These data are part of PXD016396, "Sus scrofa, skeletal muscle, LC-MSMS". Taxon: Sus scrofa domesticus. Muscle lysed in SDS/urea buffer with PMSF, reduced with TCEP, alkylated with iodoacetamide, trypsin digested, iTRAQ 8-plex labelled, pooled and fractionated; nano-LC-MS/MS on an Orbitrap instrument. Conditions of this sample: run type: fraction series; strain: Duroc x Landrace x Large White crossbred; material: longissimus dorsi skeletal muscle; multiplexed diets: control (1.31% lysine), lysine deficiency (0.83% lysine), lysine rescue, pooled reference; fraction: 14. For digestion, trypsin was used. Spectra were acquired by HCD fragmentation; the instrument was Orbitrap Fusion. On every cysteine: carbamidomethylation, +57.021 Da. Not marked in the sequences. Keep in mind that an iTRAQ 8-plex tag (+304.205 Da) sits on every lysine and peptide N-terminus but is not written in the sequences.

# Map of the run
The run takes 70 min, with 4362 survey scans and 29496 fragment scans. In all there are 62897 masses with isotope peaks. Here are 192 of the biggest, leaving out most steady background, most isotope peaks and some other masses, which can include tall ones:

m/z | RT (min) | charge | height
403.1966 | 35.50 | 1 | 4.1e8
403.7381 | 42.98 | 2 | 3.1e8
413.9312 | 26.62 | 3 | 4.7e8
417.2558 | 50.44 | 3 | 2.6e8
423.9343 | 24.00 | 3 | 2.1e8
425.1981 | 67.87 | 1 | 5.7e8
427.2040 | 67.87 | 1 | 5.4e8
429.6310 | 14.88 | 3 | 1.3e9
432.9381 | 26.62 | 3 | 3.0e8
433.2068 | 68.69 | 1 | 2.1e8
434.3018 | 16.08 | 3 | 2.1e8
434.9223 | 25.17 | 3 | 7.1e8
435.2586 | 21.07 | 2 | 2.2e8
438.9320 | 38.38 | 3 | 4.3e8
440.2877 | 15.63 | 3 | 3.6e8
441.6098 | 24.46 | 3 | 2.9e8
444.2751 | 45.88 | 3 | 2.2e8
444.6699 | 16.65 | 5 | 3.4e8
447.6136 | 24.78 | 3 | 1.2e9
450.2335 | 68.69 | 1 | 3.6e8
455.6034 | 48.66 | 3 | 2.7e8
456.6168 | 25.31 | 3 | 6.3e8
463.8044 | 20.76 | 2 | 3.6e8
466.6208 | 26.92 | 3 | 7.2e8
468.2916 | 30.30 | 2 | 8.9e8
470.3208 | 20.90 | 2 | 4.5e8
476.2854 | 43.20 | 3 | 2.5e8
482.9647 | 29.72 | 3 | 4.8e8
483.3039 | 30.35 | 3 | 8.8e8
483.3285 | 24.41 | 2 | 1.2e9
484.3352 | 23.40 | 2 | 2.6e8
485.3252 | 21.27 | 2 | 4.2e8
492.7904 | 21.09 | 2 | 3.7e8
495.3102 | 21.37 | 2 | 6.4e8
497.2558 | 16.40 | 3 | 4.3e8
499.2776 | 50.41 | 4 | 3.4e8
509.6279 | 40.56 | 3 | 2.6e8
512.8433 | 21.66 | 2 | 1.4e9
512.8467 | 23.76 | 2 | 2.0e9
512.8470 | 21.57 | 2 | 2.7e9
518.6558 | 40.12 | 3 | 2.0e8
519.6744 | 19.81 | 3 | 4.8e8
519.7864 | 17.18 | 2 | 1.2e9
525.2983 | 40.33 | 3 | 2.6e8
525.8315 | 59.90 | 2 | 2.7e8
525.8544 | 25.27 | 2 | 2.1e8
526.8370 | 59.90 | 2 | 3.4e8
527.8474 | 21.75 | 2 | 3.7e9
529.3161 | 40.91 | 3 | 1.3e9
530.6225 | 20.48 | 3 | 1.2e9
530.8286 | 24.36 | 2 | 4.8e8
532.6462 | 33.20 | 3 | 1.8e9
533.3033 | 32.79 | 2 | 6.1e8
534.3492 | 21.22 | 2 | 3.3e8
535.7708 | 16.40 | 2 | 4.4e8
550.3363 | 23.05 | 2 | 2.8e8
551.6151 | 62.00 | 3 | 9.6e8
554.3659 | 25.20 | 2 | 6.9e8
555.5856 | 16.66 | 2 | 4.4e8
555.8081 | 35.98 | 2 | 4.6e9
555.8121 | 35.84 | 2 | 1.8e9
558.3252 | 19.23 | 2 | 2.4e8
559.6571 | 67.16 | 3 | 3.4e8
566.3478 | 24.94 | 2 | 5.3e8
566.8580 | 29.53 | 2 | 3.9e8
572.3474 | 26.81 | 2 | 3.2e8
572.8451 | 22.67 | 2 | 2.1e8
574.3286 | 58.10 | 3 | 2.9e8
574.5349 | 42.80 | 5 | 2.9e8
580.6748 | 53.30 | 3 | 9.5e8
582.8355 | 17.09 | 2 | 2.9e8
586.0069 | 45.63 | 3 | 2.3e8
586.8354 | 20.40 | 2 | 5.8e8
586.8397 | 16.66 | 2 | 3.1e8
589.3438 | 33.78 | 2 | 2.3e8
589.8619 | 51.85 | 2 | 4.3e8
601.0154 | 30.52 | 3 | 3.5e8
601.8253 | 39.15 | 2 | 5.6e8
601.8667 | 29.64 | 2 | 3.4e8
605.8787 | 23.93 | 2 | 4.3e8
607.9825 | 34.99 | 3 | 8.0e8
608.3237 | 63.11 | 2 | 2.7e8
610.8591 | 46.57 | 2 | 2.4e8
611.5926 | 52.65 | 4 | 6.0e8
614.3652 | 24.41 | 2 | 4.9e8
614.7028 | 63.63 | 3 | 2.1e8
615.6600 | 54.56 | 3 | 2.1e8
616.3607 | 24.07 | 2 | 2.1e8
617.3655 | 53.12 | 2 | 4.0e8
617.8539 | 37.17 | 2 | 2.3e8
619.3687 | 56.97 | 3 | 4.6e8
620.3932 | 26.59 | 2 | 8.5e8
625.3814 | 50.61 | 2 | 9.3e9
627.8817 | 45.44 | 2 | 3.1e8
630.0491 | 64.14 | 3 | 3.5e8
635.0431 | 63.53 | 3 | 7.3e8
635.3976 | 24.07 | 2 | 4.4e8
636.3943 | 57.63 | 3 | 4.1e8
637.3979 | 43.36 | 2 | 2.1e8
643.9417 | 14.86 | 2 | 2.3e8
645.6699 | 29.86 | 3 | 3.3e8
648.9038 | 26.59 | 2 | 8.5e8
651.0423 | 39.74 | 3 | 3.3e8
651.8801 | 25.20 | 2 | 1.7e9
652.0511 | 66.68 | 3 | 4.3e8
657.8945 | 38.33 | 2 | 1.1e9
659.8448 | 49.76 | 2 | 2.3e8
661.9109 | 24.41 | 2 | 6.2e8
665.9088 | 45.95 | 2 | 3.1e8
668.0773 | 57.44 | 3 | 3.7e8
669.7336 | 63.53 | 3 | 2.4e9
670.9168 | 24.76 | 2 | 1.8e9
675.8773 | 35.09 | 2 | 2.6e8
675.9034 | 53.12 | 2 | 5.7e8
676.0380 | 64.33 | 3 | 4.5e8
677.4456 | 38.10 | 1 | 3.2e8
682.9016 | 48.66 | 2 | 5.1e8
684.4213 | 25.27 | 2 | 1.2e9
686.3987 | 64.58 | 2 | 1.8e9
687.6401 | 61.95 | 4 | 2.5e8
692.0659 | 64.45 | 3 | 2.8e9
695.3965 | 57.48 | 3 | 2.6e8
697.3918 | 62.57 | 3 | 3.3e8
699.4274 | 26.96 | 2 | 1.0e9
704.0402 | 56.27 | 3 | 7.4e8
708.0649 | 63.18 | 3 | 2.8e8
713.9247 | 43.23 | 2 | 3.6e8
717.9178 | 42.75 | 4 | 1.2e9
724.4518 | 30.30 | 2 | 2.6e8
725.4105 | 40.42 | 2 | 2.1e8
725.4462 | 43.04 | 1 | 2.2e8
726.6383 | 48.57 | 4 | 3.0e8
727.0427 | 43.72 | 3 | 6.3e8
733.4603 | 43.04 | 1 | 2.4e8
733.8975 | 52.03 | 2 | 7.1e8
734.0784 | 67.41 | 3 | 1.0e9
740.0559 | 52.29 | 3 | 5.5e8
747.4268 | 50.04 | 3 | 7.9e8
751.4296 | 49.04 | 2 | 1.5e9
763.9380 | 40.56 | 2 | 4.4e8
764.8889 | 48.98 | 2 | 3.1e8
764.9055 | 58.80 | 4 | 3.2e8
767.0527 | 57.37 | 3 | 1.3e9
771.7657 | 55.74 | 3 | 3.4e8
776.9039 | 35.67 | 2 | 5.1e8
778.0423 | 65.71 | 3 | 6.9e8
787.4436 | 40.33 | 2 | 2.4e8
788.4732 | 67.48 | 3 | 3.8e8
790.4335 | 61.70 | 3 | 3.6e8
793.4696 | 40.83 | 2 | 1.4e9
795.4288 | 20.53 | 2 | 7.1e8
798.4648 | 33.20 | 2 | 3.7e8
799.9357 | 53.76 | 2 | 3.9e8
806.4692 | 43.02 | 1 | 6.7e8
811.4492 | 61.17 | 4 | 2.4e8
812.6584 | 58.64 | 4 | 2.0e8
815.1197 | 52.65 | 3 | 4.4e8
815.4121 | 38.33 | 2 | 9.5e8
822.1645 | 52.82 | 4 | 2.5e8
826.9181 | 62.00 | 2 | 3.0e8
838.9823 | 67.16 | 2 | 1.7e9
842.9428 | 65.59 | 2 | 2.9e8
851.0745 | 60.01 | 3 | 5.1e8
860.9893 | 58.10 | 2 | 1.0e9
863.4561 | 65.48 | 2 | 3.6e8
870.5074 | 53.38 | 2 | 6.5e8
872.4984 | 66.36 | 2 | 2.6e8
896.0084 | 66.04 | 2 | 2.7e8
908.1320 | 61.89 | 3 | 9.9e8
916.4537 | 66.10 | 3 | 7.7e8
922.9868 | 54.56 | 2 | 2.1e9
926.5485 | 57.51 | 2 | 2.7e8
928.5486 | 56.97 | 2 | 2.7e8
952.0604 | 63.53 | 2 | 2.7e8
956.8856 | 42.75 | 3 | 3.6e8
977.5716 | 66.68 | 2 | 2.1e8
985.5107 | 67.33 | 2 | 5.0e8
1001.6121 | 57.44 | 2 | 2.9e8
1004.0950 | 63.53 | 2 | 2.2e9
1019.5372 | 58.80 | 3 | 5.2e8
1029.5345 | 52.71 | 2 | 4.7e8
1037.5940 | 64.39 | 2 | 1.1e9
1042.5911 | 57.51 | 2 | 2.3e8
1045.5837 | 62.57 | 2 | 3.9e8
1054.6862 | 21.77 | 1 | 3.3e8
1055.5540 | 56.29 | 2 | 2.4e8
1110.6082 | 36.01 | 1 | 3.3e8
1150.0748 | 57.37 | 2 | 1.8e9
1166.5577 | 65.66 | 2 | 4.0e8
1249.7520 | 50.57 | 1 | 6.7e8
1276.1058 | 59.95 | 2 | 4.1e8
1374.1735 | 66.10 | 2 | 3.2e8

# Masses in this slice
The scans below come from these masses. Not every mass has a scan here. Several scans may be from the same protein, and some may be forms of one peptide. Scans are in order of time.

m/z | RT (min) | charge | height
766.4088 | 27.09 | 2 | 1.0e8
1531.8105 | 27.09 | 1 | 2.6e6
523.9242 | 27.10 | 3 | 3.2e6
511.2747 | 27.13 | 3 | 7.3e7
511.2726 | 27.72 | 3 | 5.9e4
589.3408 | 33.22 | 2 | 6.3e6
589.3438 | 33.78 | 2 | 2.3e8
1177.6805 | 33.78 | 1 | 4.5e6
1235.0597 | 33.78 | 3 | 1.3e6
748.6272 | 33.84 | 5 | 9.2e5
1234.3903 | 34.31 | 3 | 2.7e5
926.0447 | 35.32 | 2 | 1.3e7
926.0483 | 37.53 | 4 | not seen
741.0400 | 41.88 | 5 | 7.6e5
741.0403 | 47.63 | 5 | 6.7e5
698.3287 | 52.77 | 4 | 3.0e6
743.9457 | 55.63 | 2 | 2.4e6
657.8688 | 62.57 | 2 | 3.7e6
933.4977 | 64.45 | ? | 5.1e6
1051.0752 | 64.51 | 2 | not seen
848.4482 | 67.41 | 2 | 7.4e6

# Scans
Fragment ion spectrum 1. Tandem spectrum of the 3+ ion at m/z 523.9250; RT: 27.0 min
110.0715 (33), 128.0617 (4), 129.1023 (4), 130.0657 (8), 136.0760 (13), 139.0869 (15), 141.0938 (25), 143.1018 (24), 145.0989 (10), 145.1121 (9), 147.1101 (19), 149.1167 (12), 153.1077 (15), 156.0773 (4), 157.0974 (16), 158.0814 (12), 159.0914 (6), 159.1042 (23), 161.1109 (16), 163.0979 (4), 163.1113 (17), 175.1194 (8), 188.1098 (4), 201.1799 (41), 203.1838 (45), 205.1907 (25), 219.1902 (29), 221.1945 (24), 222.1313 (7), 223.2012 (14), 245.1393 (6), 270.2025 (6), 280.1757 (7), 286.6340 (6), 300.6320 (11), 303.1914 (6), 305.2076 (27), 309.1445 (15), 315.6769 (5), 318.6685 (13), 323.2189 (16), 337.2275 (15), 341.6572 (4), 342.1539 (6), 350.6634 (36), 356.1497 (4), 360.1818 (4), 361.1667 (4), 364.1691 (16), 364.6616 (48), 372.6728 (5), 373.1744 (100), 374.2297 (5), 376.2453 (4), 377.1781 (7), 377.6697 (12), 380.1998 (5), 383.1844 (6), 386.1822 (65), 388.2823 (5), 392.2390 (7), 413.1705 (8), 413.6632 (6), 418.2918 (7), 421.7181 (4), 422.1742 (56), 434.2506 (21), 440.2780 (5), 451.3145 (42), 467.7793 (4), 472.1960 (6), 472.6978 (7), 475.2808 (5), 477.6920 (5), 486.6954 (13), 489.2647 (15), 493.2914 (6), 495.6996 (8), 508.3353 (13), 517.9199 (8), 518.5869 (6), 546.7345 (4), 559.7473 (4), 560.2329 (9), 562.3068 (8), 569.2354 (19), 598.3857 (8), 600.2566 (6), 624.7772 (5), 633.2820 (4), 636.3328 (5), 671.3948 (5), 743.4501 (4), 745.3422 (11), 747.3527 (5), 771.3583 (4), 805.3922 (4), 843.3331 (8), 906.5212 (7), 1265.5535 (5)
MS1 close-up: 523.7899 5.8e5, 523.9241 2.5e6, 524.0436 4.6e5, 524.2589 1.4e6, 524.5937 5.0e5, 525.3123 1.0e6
Sequence: no reliable match

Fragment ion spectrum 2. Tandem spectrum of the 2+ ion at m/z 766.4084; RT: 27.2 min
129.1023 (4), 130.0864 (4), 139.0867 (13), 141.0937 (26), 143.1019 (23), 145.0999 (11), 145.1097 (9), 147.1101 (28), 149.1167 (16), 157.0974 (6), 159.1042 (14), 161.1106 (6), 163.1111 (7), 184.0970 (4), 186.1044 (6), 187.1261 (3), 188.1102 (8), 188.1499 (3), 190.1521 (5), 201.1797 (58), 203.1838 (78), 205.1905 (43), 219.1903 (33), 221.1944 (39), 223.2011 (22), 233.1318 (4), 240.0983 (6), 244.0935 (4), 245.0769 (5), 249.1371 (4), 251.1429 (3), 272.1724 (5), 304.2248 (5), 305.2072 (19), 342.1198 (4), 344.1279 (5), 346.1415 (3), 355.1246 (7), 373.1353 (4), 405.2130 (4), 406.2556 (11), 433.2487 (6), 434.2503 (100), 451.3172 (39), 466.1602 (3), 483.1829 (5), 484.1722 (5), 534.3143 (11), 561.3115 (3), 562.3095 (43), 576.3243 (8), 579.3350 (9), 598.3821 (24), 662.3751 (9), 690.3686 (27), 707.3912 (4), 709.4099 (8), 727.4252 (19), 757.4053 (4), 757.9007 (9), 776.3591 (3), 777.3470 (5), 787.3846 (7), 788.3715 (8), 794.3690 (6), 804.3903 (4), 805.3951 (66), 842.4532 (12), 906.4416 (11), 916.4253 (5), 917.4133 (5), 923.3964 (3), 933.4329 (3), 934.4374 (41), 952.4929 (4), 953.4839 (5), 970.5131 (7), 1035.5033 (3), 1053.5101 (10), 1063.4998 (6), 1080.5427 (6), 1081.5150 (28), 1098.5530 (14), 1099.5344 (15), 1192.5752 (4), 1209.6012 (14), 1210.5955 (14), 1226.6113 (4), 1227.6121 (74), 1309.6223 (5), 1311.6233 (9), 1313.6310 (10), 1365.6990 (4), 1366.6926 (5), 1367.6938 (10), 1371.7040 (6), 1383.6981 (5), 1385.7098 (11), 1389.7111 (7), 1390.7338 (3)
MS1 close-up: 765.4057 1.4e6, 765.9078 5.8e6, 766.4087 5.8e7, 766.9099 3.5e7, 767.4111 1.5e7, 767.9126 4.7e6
Sequence: EQQDEFK (prob. 99%)
Labelled peaks:
internal-QDE-H2O: 355.1246
internal-QDE: 373.1353
a1: 406.2556
b1: 434.2503
y1: 451.3172
a2: 534.3143
b2: 562.3095
y2: 598.3821
a3: 662.3751
b3: 690.3686
y3-H2O: 709.4099
y3: 727.4252
parent-H2O++: 757.4053
parent-NH3++: 757.9007
b4-H2O: 787.3846
b4-NH3: 788.3715
b4: 805.3951
y4: 842.4532
a5: 906.4416
b5-H2O: 916.4253
b5-NH3: 917.4133
b5: 934.4374
y5-H2O: 952.4929
y5-NH3: 953.4839
y5: 970.5131
a6: 1053.5101
b6-H2O: 1063.4998
y6-H2O: 1080.5427
b6: 1081.5150
y6: 1098.5530

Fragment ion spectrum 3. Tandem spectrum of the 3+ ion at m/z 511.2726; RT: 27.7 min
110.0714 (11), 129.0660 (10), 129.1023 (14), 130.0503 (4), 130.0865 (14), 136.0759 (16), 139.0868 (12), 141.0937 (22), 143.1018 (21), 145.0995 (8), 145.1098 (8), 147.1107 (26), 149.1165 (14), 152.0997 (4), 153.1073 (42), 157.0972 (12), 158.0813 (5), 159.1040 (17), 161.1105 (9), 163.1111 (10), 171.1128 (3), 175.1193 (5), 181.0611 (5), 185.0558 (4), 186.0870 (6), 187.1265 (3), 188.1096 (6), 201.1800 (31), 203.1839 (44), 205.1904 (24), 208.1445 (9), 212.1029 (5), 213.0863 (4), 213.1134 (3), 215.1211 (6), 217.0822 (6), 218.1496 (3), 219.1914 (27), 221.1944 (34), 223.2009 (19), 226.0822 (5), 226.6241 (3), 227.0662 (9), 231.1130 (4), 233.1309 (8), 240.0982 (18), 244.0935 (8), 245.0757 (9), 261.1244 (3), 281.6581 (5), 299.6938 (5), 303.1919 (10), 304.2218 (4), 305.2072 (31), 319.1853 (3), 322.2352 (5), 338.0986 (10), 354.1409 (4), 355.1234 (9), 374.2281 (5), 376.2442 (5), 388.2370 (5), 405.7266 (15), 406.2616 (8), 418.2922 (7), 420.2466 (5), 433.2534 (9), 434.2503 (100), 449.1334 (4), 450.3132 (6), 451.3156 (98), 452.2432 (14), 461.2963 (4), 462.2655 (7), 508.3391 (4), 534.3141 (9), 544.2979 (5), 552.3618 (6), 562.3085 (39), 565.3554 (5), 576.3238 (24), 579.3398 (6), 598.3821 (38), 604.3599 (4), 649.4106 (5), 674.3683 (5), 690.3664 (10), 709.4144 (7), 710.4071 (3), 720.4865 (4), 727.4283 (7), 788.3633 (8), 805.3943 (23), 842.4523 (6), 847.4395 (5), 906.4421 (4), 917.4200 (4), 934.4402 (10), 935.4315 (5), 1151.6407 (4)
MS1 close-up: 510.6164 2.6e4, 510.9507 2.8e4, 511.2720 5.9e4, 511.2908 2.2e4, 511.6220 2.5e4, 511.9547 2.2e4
Same neutral mass as scan 2, at another charge and at about the same time. Recurring here: scan 2's b2, b3, b4, b5, y1, y2, y3 and y4.
Sequence: EQQDEFK (prob. 99%)
Labelled peaks:
y2++: 299.6938
a1: 406.2616
b1: 434.2503
y1: 451.3156
a2: 534.3141
b2-H2O: 544.2979
b2: 562.3085
y2: 598.3821
b3: 690.3664
y3-H2O: 709.4144
y3-NH3: 710.4071
y3: 727.4283
b4-NH3: 788.3633
b4: 805.3943
y4: 842.4523
a5: 906.4421
b5-NH3: 917.4200
b5: 934.4402

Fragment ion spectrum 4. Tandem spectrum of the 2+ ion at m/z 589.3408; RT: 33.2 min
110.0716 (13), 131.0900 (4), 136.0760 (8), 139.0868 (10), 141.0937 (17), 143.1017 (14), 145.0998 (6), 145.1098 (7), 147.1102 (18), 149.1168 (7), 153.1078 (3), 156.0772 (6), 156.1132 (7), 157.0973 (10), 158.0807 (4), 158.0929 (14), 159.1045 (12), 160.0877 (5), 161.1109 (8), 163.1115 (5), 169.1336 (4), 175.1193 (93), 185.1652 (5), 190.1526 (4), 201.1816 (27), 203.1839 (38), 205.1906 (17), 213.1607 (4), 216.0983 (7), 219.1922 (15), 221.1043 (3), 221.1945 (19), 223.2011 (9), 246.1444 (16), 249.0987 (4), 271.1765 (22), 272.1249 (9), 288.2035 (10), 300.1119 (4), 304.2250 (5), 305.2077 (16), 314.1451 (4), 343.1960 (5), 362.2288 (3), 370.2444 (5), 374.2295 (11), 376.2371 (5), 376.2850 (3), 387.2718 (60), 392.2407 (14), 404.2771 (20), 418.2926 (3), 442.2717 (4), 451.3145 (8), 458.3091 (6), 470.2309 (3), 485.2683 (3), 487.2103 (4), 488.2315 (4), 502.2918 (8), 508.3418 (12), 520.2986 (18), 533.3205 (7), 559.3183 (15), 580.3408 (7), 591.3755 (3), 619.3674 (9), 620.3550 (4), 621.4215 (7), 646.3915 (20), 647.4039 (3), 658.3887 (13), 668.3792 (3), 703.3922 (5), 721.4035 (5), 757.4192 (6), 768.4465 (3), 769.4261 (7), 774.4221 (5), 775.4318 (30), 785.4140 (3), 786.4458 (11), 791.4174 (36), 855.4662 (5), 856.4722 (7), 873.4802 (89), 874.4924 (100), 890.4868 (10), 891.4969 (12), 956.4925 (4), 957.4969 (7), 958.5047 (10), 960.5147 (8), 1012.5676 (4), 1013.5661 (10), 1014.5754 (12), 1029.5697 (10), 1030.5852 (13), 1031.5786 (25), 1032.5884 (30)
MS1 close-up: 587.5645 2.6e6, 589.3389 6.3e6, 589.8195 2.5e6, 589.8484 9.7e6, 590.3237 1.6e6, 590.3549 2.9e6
Sequence: SQVGDVLR (prob. 99%)
Labelled peaks:
y1-NH3: 158.0929
y1: 175.1193
y2-NH3: 271.1765
internal-VGD: 272.1249
y2: 288.2035
y3-NH3: 370.2444
y3: 387.2718
b1: 392.2407
y4-NH3: 485.2683
y4: 502.2918
b2: 520.2986
y5: 559.3183
parent-H2O++: 580.3408
a3: 591.3755
b3: 619.3674
y6: 658.3887
y7-H2O: 768.4465
y7-NH3: 769.4261
y7: 786.4458
b5: 791.4174
b6: 890.4868

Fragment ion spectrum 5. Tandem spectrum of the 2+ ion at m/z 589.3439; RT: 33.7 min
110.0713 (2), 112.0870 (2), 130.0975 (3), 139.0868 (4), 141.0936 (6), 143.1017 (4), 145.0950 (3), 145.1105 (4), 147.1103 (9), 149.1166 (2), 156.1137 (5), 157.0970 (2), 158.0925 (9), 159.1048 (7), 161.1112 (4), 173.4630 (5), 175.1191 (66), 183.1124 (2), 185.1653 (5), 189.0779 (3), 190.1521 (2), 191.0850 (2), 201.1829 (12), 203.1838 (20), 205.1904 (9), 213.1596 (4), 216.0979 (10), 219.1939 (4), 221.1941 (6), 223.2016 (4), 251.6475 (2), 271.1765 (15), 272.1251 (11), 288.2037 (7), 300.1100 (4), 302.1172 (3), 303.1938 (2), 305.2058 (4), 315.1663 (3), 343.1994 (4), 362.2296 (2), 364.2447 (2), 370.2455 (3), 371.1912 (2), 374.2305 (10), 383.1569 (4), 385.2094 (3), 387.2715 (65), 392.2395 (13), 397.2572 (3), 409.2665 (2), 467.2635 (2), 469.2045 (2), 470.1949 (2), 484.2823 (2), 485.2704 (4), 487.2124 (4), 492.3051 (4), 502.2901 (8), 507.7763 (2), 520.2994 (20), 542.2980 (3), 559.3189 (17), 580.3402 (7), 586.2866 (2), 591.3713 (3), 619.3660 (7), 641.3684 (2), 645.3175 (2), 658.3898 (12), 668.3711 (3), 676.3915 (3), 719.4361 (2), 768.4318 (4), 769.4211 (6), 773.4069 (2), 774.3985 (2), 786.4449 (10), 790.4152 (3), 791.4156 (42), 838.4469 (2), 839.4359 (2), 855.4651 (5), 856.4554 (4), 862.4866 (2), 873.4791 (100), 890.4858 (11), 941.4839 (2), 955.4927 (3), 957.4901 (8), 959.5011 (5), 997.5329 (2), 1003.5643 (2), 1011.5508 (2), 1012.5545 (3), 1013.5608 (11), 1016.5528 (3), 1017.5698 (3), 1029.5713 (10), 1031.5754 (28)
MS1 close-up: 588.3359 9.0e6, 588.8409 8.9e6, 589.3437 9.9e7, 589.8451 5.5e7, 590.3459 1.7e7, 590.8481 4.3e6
Same precursor as scan 4 and at about the same time. Recurring here: scan 4's b6, y1, y2, y3, y4, y5, y6 and y7.
Sequence: SQVGDVLR (prob. 99%)
Labelled peaks:
Imm-R-NH3: 112.0870
internal-VG: 157.0970
y1-NH3: 158.0925
y1: 175.1191
internal-VL-CO: 185.1653
internal-VL: 213.1596
y2-NH3: 271.1765
internal-VGD: 272.1251
y2: 288.2037
a1: 364.2447
y3-NH3: 370.2455
internal-VGDV: 371.1912
y7-NH3++: 385.2094
y3: 387.2715
b1: 392.2395
y4-H2O: 484.2823
y4-NH3: 485.2704
a2: 492.3051
y4: 502.2901
b2: 520.2994
y5-NH3: 542.2980
y5: 559.3189
parent-H2O++: 580.3402
a3: 591.3713
b3: 619.3660
y6-NH3: 641.3684
y6: 658.3898
b4: 676.3915
y7-H2O: 768.4318
y7-NH3: 769.4211
b5-H2O: 773.4069
b5-NH3: 774.3985
y7: 786.4449
b5: 791.4156
a6: 862.4866
b6-NH3: 873.4791
b6: 890.4858
b7: 1003.5643

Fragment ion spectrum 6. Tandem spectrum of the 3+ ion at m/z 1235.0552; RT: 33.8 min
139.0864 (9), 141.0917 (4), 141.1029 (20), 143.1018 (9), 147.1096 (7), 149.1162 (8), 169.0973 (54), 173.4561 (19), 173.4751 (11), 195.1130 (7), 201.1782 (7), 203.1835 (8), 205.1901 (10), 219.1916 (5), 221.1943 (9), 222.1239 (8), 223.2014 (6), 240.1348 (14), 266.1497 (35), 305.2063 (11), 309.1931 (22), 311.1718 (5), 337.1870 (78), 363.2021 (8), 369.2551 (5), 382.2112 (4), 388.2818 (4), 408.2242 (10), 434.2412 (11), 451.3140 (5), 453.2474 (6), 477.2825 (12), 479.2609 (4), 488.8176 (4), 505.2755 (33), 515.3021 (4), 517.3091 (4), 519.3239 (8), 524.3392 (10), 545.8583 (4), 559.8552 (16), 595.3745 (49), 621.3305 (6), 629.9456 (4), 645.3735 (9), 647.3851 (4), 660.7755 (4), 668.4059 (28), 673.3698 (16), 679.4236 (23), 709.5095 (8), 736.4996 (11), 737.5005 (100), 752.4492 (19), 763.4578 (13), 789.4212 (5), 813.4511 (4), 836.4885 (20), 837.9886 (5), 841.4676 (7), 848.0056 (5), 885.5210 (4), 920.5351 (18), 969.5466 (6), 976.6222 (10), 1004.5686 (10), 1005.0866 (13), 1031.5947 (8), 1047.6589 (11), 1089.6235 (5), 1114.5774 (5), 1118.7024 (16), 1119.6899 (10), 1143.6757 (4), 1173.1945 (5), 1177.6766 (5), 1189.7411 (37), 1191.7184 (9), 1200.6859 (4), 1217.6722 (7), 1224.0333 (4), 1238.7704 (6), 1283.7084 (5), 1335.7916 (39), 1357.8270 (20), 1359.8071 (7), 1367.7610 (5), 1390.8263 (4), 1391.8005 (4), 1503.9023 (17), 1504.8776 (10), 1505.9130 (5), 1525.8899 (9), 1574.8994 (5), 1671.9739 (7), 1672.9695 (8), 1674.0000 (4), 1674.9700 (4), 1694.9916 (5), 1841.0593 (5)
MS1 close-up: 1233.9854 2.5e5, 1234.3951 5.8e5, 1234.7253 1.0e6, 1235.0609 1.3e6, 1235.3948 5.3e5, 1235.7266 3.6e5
Sequence: KPAAAAAPAPAPAPAPAPAPAPPKEEK with an M+2 precursor (prob. 99%)
Labelled peaks:
internal-PA: 169.0973
internal-PP: 195.1130
internal-PAP: 266.1497
internal-PAPP: 363.2021
b1++: 369.2551
y1: 451.3140
b4++: 488.8176
internal-PAPAPA: 505.2755
b5++: 524.3392
b6++: 559.8552
b7++: 595.3745
y6++: 668.4059
b9++: 679.4236
a1: 709.5095
b1: 737.5005
y8++: 752.4492
b11++: 763.4578
y10++: 836.4885
y12++: 920.5351
b4: 976.6222
y14++: 1004.5686
y15-NH3++: 1031.5947
b5: 1047.6589
b6: 1118.7024
b7: 1189.7411
y5: 1238.7704
y21-NH3++: 1283.7084
y6: 1335.7916
b9: 1357.8270
y8: 1503.9023
b11: 1525.8899
y9: 1574.8994
y10: 1671.9739
y10 isotope: 1672.9695

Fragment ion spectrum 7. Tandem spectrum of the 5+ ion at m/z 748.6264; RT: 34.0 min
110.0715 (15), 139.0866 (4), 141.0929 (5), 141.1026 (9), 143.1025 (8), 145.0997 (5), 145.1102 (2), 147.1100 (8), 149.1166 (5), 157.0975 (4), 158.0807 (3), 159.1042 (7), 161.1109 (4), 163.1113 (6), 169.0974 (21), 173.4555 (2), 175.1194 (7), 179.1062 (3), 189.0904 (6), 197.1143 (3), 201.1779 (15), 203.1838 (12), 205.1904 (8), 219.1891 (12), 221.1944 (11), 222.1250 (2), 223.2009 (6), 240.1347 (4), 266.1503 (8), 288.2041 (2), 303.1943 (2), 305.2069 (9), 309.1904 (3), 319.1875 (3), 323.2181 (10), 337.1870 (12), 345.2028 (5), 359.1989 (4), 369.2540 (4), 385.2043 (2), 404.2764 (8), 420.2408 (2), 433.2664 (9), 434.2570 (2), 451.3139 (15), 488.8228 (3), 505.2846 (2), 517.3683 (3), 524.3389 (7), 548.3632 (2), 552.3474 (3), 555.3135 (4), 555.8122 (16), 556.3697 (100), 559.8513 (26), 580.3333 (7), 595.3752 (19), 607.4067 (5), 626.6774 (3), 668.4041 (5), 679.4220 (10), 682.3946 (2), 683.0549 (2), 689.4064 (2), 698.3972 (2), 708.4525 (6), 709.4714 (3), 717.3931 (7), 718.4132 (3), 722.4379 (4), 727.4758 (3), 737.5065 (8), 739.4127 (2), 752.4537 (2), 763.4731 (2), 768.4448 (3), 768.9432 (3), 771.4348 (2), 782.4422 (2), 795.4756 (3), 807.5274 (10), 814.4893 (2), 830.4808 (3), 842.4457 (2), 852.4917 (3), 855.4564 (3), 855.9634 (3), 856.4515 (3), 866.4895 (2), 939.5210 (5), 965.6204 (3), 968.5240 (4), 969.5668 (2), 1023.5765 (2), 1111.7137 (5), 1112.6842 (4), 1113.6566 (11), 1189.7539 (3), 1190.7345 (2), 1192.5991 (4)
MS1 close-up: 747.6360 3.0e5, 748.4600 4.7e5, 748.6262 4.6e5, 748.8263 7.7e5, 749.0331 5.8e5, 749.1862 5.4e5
Sequence: KPAAAAAPAPAPAPAPAPAPAPPKEEK plus a calcium ion in place of two protons (+37.947 Da), site not determined (prob. 40%); else anything else (prob. 60%)
Labelled peaks:
b1++: 369.2540
y1: 451.3139
b4++: 488.8228
b5++: 524.3389
b6++: 559.8513
b7++: 595.3752
y12+++: 626.6774
b9++: 679.4220
b1: 737.5065
b11++: 763.4731
y8++: 771.4348
y10++: 855.4564
y10++ isotope: 855.9634
y12++: 939.5210
y14++: 1023.5765
b7: 1189.7539

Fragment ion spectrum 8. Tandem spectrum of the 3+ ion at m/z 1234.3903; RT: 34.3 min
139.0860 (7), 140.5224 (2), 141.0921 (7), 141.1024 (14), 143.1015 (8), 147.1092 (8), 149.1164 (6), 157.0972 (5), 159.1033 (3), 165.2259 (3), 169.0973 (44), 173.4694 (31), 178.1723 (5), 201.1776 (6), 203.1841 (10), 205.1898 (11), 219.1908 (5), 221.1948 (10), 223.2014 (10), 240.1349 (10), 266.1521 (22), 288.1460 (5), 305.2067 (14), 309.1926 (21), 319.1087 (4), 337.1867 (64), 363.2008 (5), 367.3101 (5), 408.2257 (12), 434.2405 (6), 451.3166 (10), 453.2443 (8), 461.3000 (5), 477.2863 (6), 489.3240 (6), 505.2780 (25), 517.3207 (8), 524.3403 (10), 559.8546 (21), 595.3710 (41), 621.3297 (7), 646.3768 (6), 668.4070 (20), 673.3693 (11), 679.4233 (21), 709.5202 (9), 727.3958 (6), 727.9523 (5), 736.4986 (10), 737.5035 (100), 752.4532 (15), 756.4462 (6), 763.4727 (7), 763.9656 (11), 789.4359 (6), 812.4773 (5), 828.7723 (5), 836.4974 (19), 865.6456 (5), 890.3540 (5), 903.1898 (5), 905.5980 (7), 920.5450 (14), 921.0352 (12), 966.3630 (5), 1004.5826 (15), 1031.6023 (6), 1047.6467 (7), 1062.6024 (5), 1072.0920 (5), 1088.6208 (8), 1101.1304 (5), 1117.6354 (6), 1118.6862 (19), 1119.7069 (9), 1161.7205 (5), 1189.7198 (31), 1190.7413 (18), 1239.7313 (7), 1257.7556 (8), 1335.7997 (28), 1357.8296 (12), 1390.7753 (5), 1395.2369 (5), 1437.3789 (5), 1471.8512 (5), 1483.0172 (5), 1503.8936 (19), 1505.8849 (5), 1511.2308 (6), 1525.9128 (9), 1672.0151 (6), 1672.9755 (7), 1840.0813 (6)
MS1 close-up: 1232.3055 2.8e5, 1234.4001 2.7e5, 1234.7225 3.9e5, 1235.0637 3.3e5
Sequence: KPAAAAAPAPAPAPAPAPAPAPPKEEK (prob. 99%)
Labelled peaks:
internal-PAA: 240.1349
internal-APAP: 337.1867
internal-PAPP: 363.2008
internal-PAPAP: 434.2405
y1: 451.3166
internal-PAAAAA: 453.2443
internal-PAPAPA: 505.2780
b5++: 524.3403
b6++: 559.8546
b7++: 595.3710
y6++: 668.4070
b9++: 679.4233
a1: 709.5202
b10++: 727.9523
b1: 737.5035
y8++: 752.4532
b11++: 763.4727
y10++: 836.4974
b3: 905.5980
y12++: 920.5450
y14++: 1004.5826
y15-NH3++: 1031.6023
y16++: 1088.6208
y6: 1335.7997
b9: 1357.8296
y8: 1503.8936
b11: 1525.9128
y10: 1672.0151
y12: 1840.0813

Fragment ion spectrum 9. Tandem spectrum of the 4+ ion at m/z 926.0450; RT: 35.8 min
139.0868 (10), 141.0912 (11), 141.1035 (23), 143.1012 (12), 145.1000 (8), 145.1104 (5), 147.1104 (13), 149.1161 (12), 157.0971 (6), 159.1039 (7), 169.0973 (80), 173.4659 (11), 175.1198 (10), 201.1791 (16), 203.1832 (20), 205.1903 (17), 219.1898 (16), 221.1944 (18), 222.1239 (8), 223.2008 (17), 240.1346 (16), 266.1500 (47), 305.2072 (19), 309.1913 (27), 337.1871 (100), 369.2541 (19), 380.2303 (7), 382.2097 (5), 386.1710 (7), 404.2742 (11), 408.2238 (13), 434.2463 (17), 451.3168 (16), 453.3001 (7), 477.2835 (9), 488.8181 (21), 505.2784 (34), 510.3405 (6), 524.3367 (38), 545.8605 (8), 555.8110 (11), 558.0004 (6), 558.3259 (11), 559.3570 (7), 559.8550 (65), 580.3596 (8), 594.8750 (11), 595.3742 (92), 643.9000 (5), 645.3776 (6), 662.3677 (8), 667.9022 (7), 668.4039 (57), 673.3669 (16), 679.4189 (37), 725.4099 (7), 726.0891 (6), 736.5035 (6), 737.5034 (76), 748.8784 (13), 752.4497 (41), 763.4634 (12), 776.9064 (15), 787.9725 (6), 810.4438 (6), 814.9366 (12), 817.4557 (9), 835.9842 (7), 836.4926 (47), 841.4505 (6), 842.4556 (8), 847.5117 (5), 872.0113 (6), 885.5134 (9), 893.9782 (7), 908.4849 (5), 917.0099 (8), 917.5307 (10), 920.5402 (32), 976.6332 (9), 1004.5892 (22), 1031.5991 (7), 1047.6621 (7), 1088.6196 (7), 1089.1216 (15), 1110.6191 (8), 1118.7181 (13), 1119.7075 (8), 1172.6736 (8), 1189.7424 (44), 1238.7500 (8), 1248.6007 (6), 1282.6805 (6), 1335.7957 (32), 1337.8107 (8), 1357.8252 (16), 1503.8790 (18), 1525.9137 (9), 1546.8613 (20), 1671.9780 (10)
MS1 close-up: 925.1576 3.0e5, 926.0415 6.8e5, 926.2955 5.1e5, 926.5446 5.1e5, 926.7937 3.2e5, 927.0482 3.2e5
The same neutral mass as scan 8, at another charge. Shared peaks include that scan's y6, y6++, y8, y8++, y10++, y12++, y14++ and y16++.
Sequence: KPAAAAAPAPAPAPAPAPAPAPPKEEK (prob. 99%)
Labelled peaks:
internal-PA: 169.0973
internal-PAA: 240.1346
internal-PAP: 266.1500
internal-APAP: 337.1871
b1++: 369.2541
y1: 451.3168
b3++: 453.3001
b4++: 488.8181
b5++: 524.3367
y10+++: 558.0004
b6++: 559.8550
y2: 580.3596
b7++: 595.3742
b8++: 643.9000
y6++: 668.4039
b9++: 679.4189
y16+++: 726.0891
b1: 737.5034
y8++: 752.4497
b11++: 763.4634
y9++: 787.9725
y10++: 836.4926
b13++: 847.5117
y11++: 872.0113
y22+++: 885.5134
y12++: 920.5402
b4: 976.6332
y14++: 1004.5892
y15-NH3++: 1031.5991
b5: 1047.6621
y16++: 1088.6196
y16++ isotope: 1089.1216
b6: 1118.7181
y18++: 1172.6736
b7: 1189.7424
y5: 1238.7500
y6: 1335.7957
b9: 1357.8252
y8: 1503.8790
b11: 1525.9137
y10: 1671.9780

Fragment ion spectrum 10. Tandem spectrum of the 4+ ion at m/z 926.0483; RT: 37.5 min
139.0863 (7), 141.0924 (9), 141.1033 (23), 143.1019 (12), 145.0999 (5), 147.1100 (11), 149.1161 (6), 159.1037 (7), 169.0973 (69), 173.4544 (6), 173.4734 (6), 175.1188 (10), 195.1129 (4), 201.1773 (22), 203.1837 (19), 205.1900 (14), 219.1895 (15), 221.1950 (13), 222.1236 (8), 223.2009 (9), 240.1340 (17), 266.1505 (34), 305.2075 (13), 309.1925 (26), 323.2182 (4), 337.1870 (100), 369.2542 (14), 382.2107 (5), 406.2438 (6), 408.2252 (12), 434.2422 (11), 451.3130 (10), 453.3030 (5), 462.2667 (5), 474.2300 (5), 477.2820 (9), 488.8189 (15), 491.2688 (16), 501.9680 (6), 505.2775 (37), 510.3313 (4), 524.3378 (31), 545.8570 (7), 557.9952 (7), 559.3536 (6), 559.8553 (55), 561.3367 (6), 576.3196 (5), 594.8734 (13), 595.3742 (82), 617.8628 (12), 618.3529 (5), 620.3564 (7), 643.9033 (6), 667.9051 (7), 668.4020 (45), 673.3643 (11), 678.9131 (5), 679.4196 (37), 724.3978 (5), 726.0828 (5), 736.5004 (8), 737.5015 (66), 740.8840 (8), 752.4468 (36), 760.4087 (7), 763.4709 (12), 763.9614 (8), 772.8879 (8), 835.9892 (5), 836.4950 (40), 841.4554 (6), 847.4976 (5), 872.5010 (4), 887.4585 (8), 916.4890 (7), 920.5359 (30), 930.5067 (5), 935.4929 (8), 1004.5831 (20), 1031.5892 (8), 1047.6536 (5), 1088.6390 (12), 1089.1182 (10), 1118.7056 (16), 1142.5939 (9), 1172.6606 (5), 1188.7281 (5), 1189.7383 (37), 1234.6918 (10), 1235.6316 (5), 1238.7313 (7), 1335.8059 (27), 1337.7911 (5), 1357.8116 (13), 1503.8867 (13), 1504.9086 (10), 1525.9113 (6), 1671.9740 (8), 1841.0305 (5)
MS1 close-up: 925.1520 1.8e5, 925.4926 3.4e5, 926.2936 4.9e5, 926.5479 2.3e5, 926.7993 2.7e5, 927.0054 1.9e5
The same precursor as scan 9, but 2 min later. The peaks in common include that scan's y10, y10++, y10+++, y12++, y14++, y16++, y16+++ and y18++.
Sequence: KPAAAAAPAPAPAPAPAPAPAPPKEEK (prob. 99%)
Labelled peaks:
internal-PA: 169.0973
internal-PP: 195.1129
internal-PAA: 240.1340
tag ion: 305.2075
internal-APAP: 337.1870
b1++: 369.2542
y1: 451.3130
b3++: 453.3030
b4++: 488.8189
y8+++: 501.9680
b5++: 524.3378
y10+++: 557.9952
b6++: 559.8553
b7++: 595.3742
b8++: 643.9033
y6++: 668.4020
b9++: 679.4196
y16+++: 726.0828
b1: 737.5015
y8++: 752.4468
b11++: 763.4709
y10++: 836.4950
b13++: 847.4976
y12++: 920.5359
y14++: 1004.5831
y15-NH3++: 1031.5892
b5: 1047.6536
y16++: 1088.6390
b6: 1118.7056
y18++: 1172.6606
b7: 1189.7383
y5: 1238.7313
y6: 1335.8059
b9: 1357.8116
y8: 1503.8867
b11: 1525.9113
y10: 1671.9740

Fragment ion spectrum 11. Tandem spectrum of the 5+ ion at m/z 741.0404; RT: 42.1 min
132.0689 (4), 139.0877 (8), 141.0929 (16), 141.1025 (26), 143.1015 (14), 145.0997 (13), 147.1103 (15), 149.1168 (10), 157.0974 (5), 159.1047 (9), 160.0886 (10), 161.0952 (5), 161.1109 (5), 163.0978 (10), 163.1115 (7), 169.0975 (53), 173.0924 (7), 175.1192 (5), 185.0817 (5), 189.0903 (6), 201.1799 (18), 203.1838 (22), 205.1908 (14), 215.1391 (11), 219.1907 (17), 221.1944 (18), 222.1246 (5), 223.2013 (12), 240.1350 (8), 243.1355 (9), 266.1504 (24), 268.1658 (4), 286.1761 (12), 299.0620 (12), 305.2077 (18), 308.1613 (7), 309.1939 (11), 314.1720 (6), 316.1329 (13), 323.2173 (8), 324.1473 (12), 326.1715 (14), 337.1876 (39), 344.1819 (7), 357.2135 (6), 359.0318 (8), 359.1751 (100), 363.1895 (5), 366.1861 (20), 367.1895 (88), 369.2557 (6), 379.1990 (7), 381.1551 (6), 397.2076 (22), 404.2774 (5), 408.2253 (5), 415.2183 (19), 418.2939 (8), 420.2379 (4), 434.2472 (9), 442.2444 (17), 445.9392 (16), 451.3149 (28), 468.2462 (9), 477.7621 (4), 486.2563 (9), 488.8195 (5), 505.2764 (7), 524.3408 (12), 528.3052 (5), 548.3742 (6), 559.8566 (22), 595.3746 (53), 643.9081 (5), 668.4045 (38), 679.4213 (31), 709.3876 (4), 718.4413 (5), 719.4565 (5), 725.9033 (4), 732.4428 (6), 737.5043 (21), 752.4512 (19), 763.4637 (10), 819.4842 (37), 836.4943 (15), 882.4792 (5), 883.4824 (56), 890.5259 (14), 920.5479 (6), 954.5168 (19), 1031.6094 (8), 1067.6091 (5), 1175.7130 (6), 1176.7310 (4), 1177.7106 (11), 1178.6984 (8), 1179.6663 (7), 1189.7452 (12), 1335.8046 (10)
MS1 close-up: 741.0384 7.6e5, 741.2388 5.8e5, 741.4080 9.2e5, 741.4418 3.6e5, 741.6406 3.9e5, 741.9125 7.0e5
Same neutral mass as scan 10, in a different charge state, but 5 min later. Recurring here: that scan's b9++, b11++, y1, y6, y6++, y8++, y10++ and y12++.
Sequence: KPAAAAAPAPAPAPAPAPAPAPPKEEK (prob. 99%)
Labelled peaks:
internal-PAA: 240.1350
internal-PAP: 266.1504
internal-APAP: 337.1876
b1++: 369.2557
y6+++: 445.9392
y1: 451.3149
b4++: 488.8195
internal-PAPAPA: 505.2764
b5++: 524.3408
b6++: 559.8566
b7++: 595.3746
b8++: 643.9081
y6++: 668.4045
b9++: 679.4213
b1: 737.5043
y8++: 752.4512
b11++: 763.4637
y10++: 836.4943
y12++: 920.5479
b7: 1189.7452
y6: 1335.8046

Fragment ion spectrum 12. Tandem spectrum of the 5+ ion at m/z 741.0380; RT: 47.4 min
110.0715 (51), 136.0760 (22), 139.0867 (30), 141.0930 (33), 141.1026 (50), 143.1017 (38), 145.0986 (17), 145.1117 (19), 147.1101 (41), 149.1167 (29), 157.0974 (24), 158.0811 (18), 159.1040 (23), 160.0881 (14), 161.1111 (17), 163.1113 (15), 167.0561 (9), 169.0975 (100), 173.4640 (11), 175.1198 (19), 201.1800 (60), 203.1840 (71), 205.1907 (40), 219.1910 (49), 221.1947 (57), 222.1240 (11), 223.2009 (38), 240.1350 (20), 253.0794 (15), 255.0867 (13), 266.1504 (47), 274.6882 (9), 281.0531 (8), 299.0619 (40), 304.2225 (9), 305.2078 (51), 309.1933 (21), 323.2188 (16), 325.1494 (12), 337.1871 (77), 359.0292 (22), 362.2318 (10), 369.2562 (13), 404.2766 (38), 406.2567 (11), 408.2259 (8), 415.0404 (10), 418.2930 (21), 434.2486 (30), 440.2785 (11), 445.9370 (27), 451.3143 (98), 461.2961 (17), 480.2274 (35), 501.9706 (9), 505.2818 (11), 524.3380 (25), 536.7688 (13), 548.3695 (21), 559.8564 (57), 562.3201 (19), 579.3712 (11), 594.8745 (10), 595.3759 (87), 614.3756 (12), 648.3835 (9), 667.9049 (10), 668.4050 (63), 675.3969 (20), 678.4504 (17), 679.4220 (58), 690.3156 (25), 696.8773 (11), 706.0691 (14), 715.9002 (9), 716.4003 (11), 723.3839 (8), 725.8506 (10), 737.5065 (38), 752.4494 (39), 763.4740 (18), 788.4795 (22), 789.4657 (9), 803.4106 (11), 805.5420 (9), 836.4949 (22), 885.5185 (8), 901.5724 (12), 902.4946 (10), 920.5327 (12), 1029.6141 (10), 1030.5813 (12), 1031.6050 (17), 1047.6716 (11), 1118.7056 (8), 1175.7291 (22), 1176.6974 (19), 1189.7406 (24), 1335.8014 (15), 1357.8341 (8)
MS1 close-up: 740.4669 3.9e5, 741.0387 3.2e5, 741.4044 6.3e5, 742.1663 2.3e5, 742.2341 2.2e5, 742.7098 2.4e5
The same neutral mass as scan 9, at another charge, but 12 min later. Shared peaks include that scan's b9++, b11++, y1, y6, y6++, y8++, y10++ and y12++.
Sequence: KPAAAAAPAPAPAPAPAPAPAPPKEEK (prob. 90%)
Labelled peaks:
internal-PAA: 240.1350
internal-PAP: 266.1504
internal-APAP: 337.1871
b1++: 369.2562
y6+++: 445.9370
y1: 451.3143
y8+++: 501.9706
b5++: 524.3380
b6++: 559.8564
b7++: 595.3759
y6++: 668.4050
b9++: 679.4220
b1: 737.5065
y8++: 752.4494
b11++: 763.4740
y10++: 836.4949
y12++: 920.5327
b5: 1047.6716
b6: 1118.7056
b7: 1189.7406
y6: 1335.8014
b9: 1357.8341

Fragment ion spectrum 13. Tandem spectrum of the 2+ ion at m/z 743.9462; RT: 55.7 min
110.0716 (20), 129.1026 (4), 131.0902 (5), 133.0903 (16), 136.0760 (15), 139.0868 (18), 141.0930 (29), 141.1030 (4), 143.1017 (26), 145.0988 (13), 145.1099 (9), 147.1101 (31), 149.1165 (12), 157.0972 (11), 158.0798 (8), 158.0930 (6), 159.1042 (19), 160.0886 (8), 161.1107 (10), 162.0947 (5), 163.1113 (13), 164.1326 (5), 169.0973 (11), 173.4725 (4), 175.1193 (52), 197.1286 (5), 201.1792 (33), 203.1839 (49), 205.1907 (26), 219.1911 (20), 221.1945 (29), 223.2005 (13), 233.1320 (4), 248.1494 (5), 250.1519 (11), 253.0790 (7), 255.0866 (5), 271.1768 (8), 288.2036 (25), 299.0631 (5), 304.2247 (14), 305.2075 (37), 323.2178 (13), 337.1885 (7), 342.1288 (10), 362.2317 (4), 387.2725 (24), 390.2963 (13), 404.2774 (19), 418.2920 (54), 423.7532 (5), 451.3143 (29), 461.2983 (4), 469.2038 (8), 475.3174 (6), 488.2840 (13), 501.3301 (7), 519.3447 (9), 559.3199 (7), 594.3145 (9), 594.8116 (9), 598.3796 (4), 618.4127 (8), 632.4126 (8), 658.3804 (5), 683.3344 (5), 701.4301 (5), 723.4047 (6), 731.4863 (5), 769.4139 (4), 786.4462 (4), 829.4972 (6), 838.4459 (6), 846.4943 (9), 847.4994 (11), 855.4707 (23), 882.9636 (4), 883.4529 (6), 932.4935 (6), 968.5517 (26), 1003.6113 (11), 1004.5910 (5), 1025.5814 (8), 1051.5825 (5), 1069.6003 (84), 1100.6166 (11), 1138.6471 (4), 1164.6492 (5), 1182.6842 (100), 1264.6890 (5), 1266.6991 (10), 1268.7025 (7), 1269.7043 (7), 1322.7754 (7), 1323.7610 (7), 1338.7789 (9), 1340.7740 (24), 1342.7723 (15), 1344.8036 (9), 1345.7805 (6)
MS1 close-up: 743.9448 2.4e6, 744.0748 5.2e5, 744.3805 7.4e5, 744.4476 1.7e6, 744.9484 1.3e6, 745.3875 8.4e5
Relative to scan 5, this peptide measures about 309.20 Da heavier. Recurring here: scan 5's y1, y2, y3, y5, y6 and y7. Shifted by that mass: that scan's b2 to 829.4972 (b5 here), b5 to 1100.6166 (b8 here).
Sequence: ITLS(-18.01)QVGDVLR (prob. 90%)
Labelled peaks:
y1-NH3: 158.0930
y1: 175.1193
y2-NH3: 271.1768
y2: 288.2036
y3: 387.2725
a1: 390.2963
b1: 418.2920
b2-H2O: 501.3301
b2: 519.3447
y5: 559.3199
y6: 658.3804
y7-NH3: 769.4139
y7: 786.4462
b5: 829.4972
y8-NH3: 838.4459
y8: 855.4707
y9: 968.5517
y10-H2O: 1051.5825
y10: 1069.6003
b8: 1100.6166

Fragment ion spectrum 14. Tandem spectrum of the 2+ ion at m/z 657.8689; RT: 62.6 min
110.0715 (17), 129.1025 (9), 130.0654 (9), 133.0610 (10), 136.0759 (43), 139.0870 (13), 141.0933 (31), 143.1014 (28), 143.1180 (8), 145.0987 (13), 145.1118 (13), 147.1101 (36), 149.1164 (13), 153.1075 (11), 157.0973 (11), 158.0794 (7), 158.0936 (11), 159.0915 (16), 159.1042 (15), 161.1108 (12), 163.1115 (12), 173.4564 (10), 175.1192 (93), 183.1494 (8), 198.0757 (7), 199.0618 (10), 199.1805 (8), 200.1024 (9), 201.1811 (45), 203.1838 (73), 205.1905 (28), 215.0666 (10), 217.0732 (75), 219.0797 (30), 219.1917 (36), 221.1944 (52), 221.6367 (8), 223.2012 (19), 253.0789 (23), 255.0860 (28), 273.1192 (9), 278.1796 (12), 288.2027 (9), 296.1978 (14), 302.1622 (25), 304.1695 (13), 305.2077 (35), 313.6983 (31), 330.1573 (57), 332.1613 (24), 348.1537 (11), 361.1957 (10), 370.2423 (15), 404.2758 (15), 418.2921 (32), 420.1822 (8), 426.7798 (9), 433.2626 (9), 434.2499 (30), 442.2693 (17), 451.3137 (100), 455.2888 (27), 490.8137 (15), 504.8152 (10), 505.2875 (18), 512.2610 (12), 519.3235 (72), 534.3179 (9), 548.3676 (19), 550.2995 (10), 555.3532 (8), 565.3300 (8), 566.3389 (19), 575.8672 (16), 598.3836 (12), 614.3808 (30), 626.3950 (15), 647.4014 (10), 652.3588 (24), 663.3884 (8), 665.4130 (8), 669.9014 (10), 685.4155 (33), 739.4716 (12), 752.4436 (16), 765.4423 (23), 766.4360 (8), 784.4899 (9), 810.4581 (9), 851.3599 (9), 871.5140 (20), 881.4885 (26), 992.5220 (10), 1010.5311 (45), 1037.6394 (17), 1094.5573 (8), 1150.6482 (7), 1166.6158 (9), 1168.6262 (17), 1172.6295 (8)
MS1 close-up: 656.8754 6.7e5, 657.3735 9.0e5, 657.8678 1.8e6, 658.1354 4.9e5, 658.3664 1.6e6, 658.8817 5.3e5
Sequence: EAFLLFDR (prob. 90%)
Labelled peaks:
y1-NH3: 158.0936
y1: 175.1192
y2-NH3: 273.1192
y3-NH3: 420.1822
b1: 434.2499
b2: 505.2875
y4: 550.2995
b3: 652.3588
y5: 663.3884
b4: 765.4423
y6: 810.4581
y7: 881.4885

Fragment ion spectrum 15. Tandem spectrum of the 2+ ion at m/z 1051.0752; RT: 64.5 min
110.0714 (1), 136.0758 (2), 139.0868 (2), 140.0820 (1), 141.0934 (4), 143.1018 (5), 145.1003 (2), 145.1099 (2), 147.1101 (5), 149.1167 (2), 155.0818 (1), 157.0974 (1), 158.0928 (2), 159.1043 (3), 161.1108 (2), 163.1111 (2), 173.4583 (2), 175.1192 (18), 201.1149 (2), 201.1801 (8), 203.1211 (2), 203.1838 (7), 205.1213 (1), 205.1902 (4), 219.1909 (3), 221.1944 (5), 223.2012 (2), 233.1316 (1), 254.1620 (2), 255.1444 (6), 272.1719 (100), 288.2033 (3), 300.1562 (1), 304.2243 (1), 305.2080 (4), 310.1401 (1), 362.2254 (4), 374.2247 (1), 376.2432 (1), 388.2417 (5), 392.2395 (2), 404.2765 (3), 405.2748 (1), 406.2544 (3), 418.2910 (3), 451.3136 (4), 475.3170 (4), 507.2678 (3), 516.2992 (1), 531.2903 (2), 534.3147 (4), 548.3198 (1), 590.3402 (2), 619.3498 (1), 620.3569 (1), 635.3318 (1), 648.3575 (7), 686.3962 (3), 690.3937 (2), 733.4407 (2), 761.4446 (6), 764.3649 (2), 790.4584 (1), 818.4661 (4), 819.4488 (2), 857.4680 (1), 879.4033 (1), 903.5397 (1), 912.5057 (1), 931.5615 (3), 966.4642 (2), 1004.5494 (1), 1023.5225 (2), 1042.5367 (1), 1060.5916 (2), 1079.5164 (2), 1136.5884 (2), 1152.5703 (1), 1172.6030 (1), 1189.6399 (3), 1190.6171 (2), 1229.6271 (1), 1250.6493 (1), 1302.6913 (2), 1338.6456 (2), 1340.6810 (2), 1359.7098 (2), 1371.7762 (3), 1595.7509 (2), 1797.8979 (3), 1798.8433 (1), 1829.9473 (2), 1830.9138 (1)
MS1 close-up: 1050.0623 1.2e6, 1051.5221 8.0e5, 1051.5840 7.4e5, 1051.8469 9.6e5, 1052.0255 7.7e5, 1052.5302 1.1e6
Sequence: TQNLGLEELGIELDPR (prob. 99%)
Labelled peaks:
y1-NH3: 158.0928
y1: 175.1192
y2-H2O: 254.1620
y2-NH3: 255.1444
y2: 272.1719
internal-GLE: 300.1562
b1: 406.2544
b2-H2O: 516.2992
b2: 534.3147
a3: 620.3569
b3: 648.3575
b4: 761.4446
b5: 818.4661
y8: 912.5057
b6: 931.5615
b7: 1060.5916
y10-H2O: 1152.5703
b8-NH3: 1172.6030
b8: 1189.6399
y12: 1340.6810
b14: 1829.9473

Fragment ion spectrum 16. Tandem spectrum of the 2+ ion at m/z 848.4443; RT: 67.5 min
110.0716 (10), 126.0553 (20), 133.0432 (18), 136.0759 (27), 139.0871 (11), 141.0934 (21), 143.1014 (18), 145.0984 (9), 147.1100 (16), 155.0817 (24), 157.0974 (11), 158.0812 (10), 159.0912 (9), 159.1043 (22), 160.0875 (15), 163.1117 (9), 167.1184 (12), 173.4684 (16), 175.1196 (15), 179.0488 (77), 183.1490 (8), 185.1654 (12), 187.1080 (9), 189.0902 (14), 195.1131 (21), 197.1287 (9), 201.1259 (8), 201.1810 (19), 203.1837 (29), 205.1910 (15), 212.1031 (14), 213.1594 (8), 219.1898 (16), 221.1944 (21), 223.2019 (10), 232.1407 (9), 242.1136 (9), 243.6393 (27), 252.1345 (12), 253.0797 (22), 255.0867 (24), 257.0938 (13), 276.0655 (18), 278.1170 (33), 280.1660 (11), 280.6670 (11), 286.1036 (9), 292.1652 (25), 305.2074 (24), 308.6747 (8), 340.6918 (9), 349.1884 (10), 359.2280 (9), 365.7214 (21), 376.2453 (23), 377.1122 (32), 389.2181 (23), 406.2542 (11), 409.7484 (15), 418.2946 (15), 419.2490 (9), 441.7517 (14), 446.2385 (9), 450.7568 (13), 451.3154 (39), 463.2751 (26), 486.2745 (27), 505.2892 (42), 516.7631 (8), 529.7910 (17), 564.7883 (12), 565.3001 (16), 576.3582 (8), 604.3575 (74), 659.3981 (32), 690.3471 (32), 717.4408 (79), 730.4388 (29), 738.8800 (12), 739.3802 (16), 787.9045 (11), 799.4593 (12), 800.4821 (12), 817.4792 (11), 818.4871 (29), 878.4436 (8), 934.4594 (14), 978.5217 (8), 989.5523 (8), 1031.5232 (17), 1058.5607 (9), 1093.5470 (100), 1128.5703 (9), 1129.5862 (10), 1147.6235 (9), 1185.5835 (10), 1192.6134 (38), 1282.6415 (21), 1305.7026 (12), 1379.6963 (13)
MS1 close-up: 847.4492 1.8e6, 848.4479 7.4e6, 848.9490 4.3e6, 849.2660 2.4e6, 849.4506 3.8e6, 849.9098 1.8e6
Sequence: AEVITCDVLLVC (prob. 99%)
Labelled peaks:
Imm-C(cam): 133.0432
y1: 179.0488
y2: 278.1170
b1: 376.2453
internal-TCD: 377.1122
y4-H2O: 486.2745
b2: 505.2892
a3: 576.3582
b3: 604.3575
b4: 717.4408
b5-H2O: 800.4821
b5: 818.4871
b6: 978.5217
b7: 1093.5470
b8: 1192.6134
b9: 1305.7026

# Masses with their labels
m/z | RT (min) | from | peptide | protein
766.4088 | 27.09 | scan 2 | EQQDEFK | Myosin light chain 1/3, skeletal muscle isoform (A0A8D0QDI6)
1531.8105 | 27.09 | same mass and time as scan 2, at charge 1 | EQQDEFK | Myosin light chain 1/3, skeletal muscle isoform (A0A8D0QDI6)
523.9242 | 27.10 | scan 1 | unlabelled | -
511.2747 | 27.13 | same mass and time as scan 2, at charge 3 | EQQDEFK | Myosin light chain 1/3, skeletal muscle isoform (A0A8D0QDI6)
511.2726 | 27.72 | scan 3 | EQQDEFK | Myosin light chain 1/3, skeletal muscle isoform (A0A8D0QDI6)
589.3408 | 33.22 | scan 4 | SQVGDVLR | Myosin light chain 1/3, skeletal muscle isoform (A0A8D0QDI6)
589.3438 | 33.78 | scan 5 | SQVGDVLR | Myosin light chain 1/3, skeletal muscle isoform (A0A8D0QDI6)
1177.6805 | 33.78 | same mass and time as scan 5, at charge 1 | SQVGDVLR | Myosin light chain 1/3, skeletal muscle isoform (A0A8D0QDI6)
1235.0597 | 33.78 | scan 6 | KPAAAAAPAPAPAPAPAPAPAPPKEEK with an M+2 precursor | Myosin light chain 1/3, skeletal muscle isoform (A0A8D0QDI6)
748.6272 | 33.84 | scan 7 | KPAAAAAPAPAPAPAPAPAPAPPKEEK with a calcium ion in place of two protons (+37.947 Da) (unlocalised) (only a guess) | Myosin light chain 1/3, skeletal muscle isoform (A0A8D0QDI6), if the peptide is right
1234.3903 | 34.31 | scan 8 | KPAAAAAPAPAPAPAPAPAPAPPKEEK | Myosin light chain 1/3, skeletal muscle isoform (A0A8D0QDI6)
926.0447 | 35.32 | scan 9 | KPAAAAAPAPAPAPAPAPAPAPPKEEK | Myosin light chain 1/3, skeletal muscle isoform (A0A8D0QDI6)
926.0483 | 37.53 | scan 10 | KPAAAAAPAPAPAPAPAPAPAPPKEEK | Myosin light chain 1/3, skeletal muscle isoform (A0A8D0QDI6)
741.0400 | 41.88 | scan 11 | KPAAAAAPAPAPAPAPAPAPAPPKEEK | Myosin light chain 1/3, skeletal muscle isoform (A0A8D0QDI6)
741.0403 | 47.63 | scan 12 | KPAAAAAPAPAPAPAPAPAPAPPKEEK | Myosin light chain 1/3, skeletal muscle isoform (A0A8D0QDI6)
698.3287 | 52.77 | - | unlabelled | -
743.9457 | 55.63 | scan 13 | ITLS(-18.01)QVGDVLR | Myosin light chain 1/3, skeletal muscle isoform (A0A8D0QDI6)
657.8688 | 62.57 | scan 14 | EAFLLFDR | Myosin light chain 1/3, skeletal muscle isoform (A0A8D0QDI6)
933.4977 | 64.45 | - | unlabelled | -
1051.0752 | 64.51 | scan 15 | TQNLGLEELGIELDPR | DLD
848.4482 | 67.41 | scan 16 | AEVITCDVLLVC | DLD

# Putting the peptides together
- Scans 2, 3, 4, 5, 6, 8, 9, 10, 11, 12, 13 and 14: 5 peptides of Myosin light chain 1/3, skeletal muscle isoform (A0A8D0QDI6). These scans cover residues 9-35, 53-67 and 73-83 of its 197 residues. Scan 7 may belong here too.
- Scans 15 and 16: 2 peptides of Dihydrolipoyl dehydrogenase, mitochondrial (DLD, P09623). These scans cover residues 301-312 and 319-334 of its 509 residues.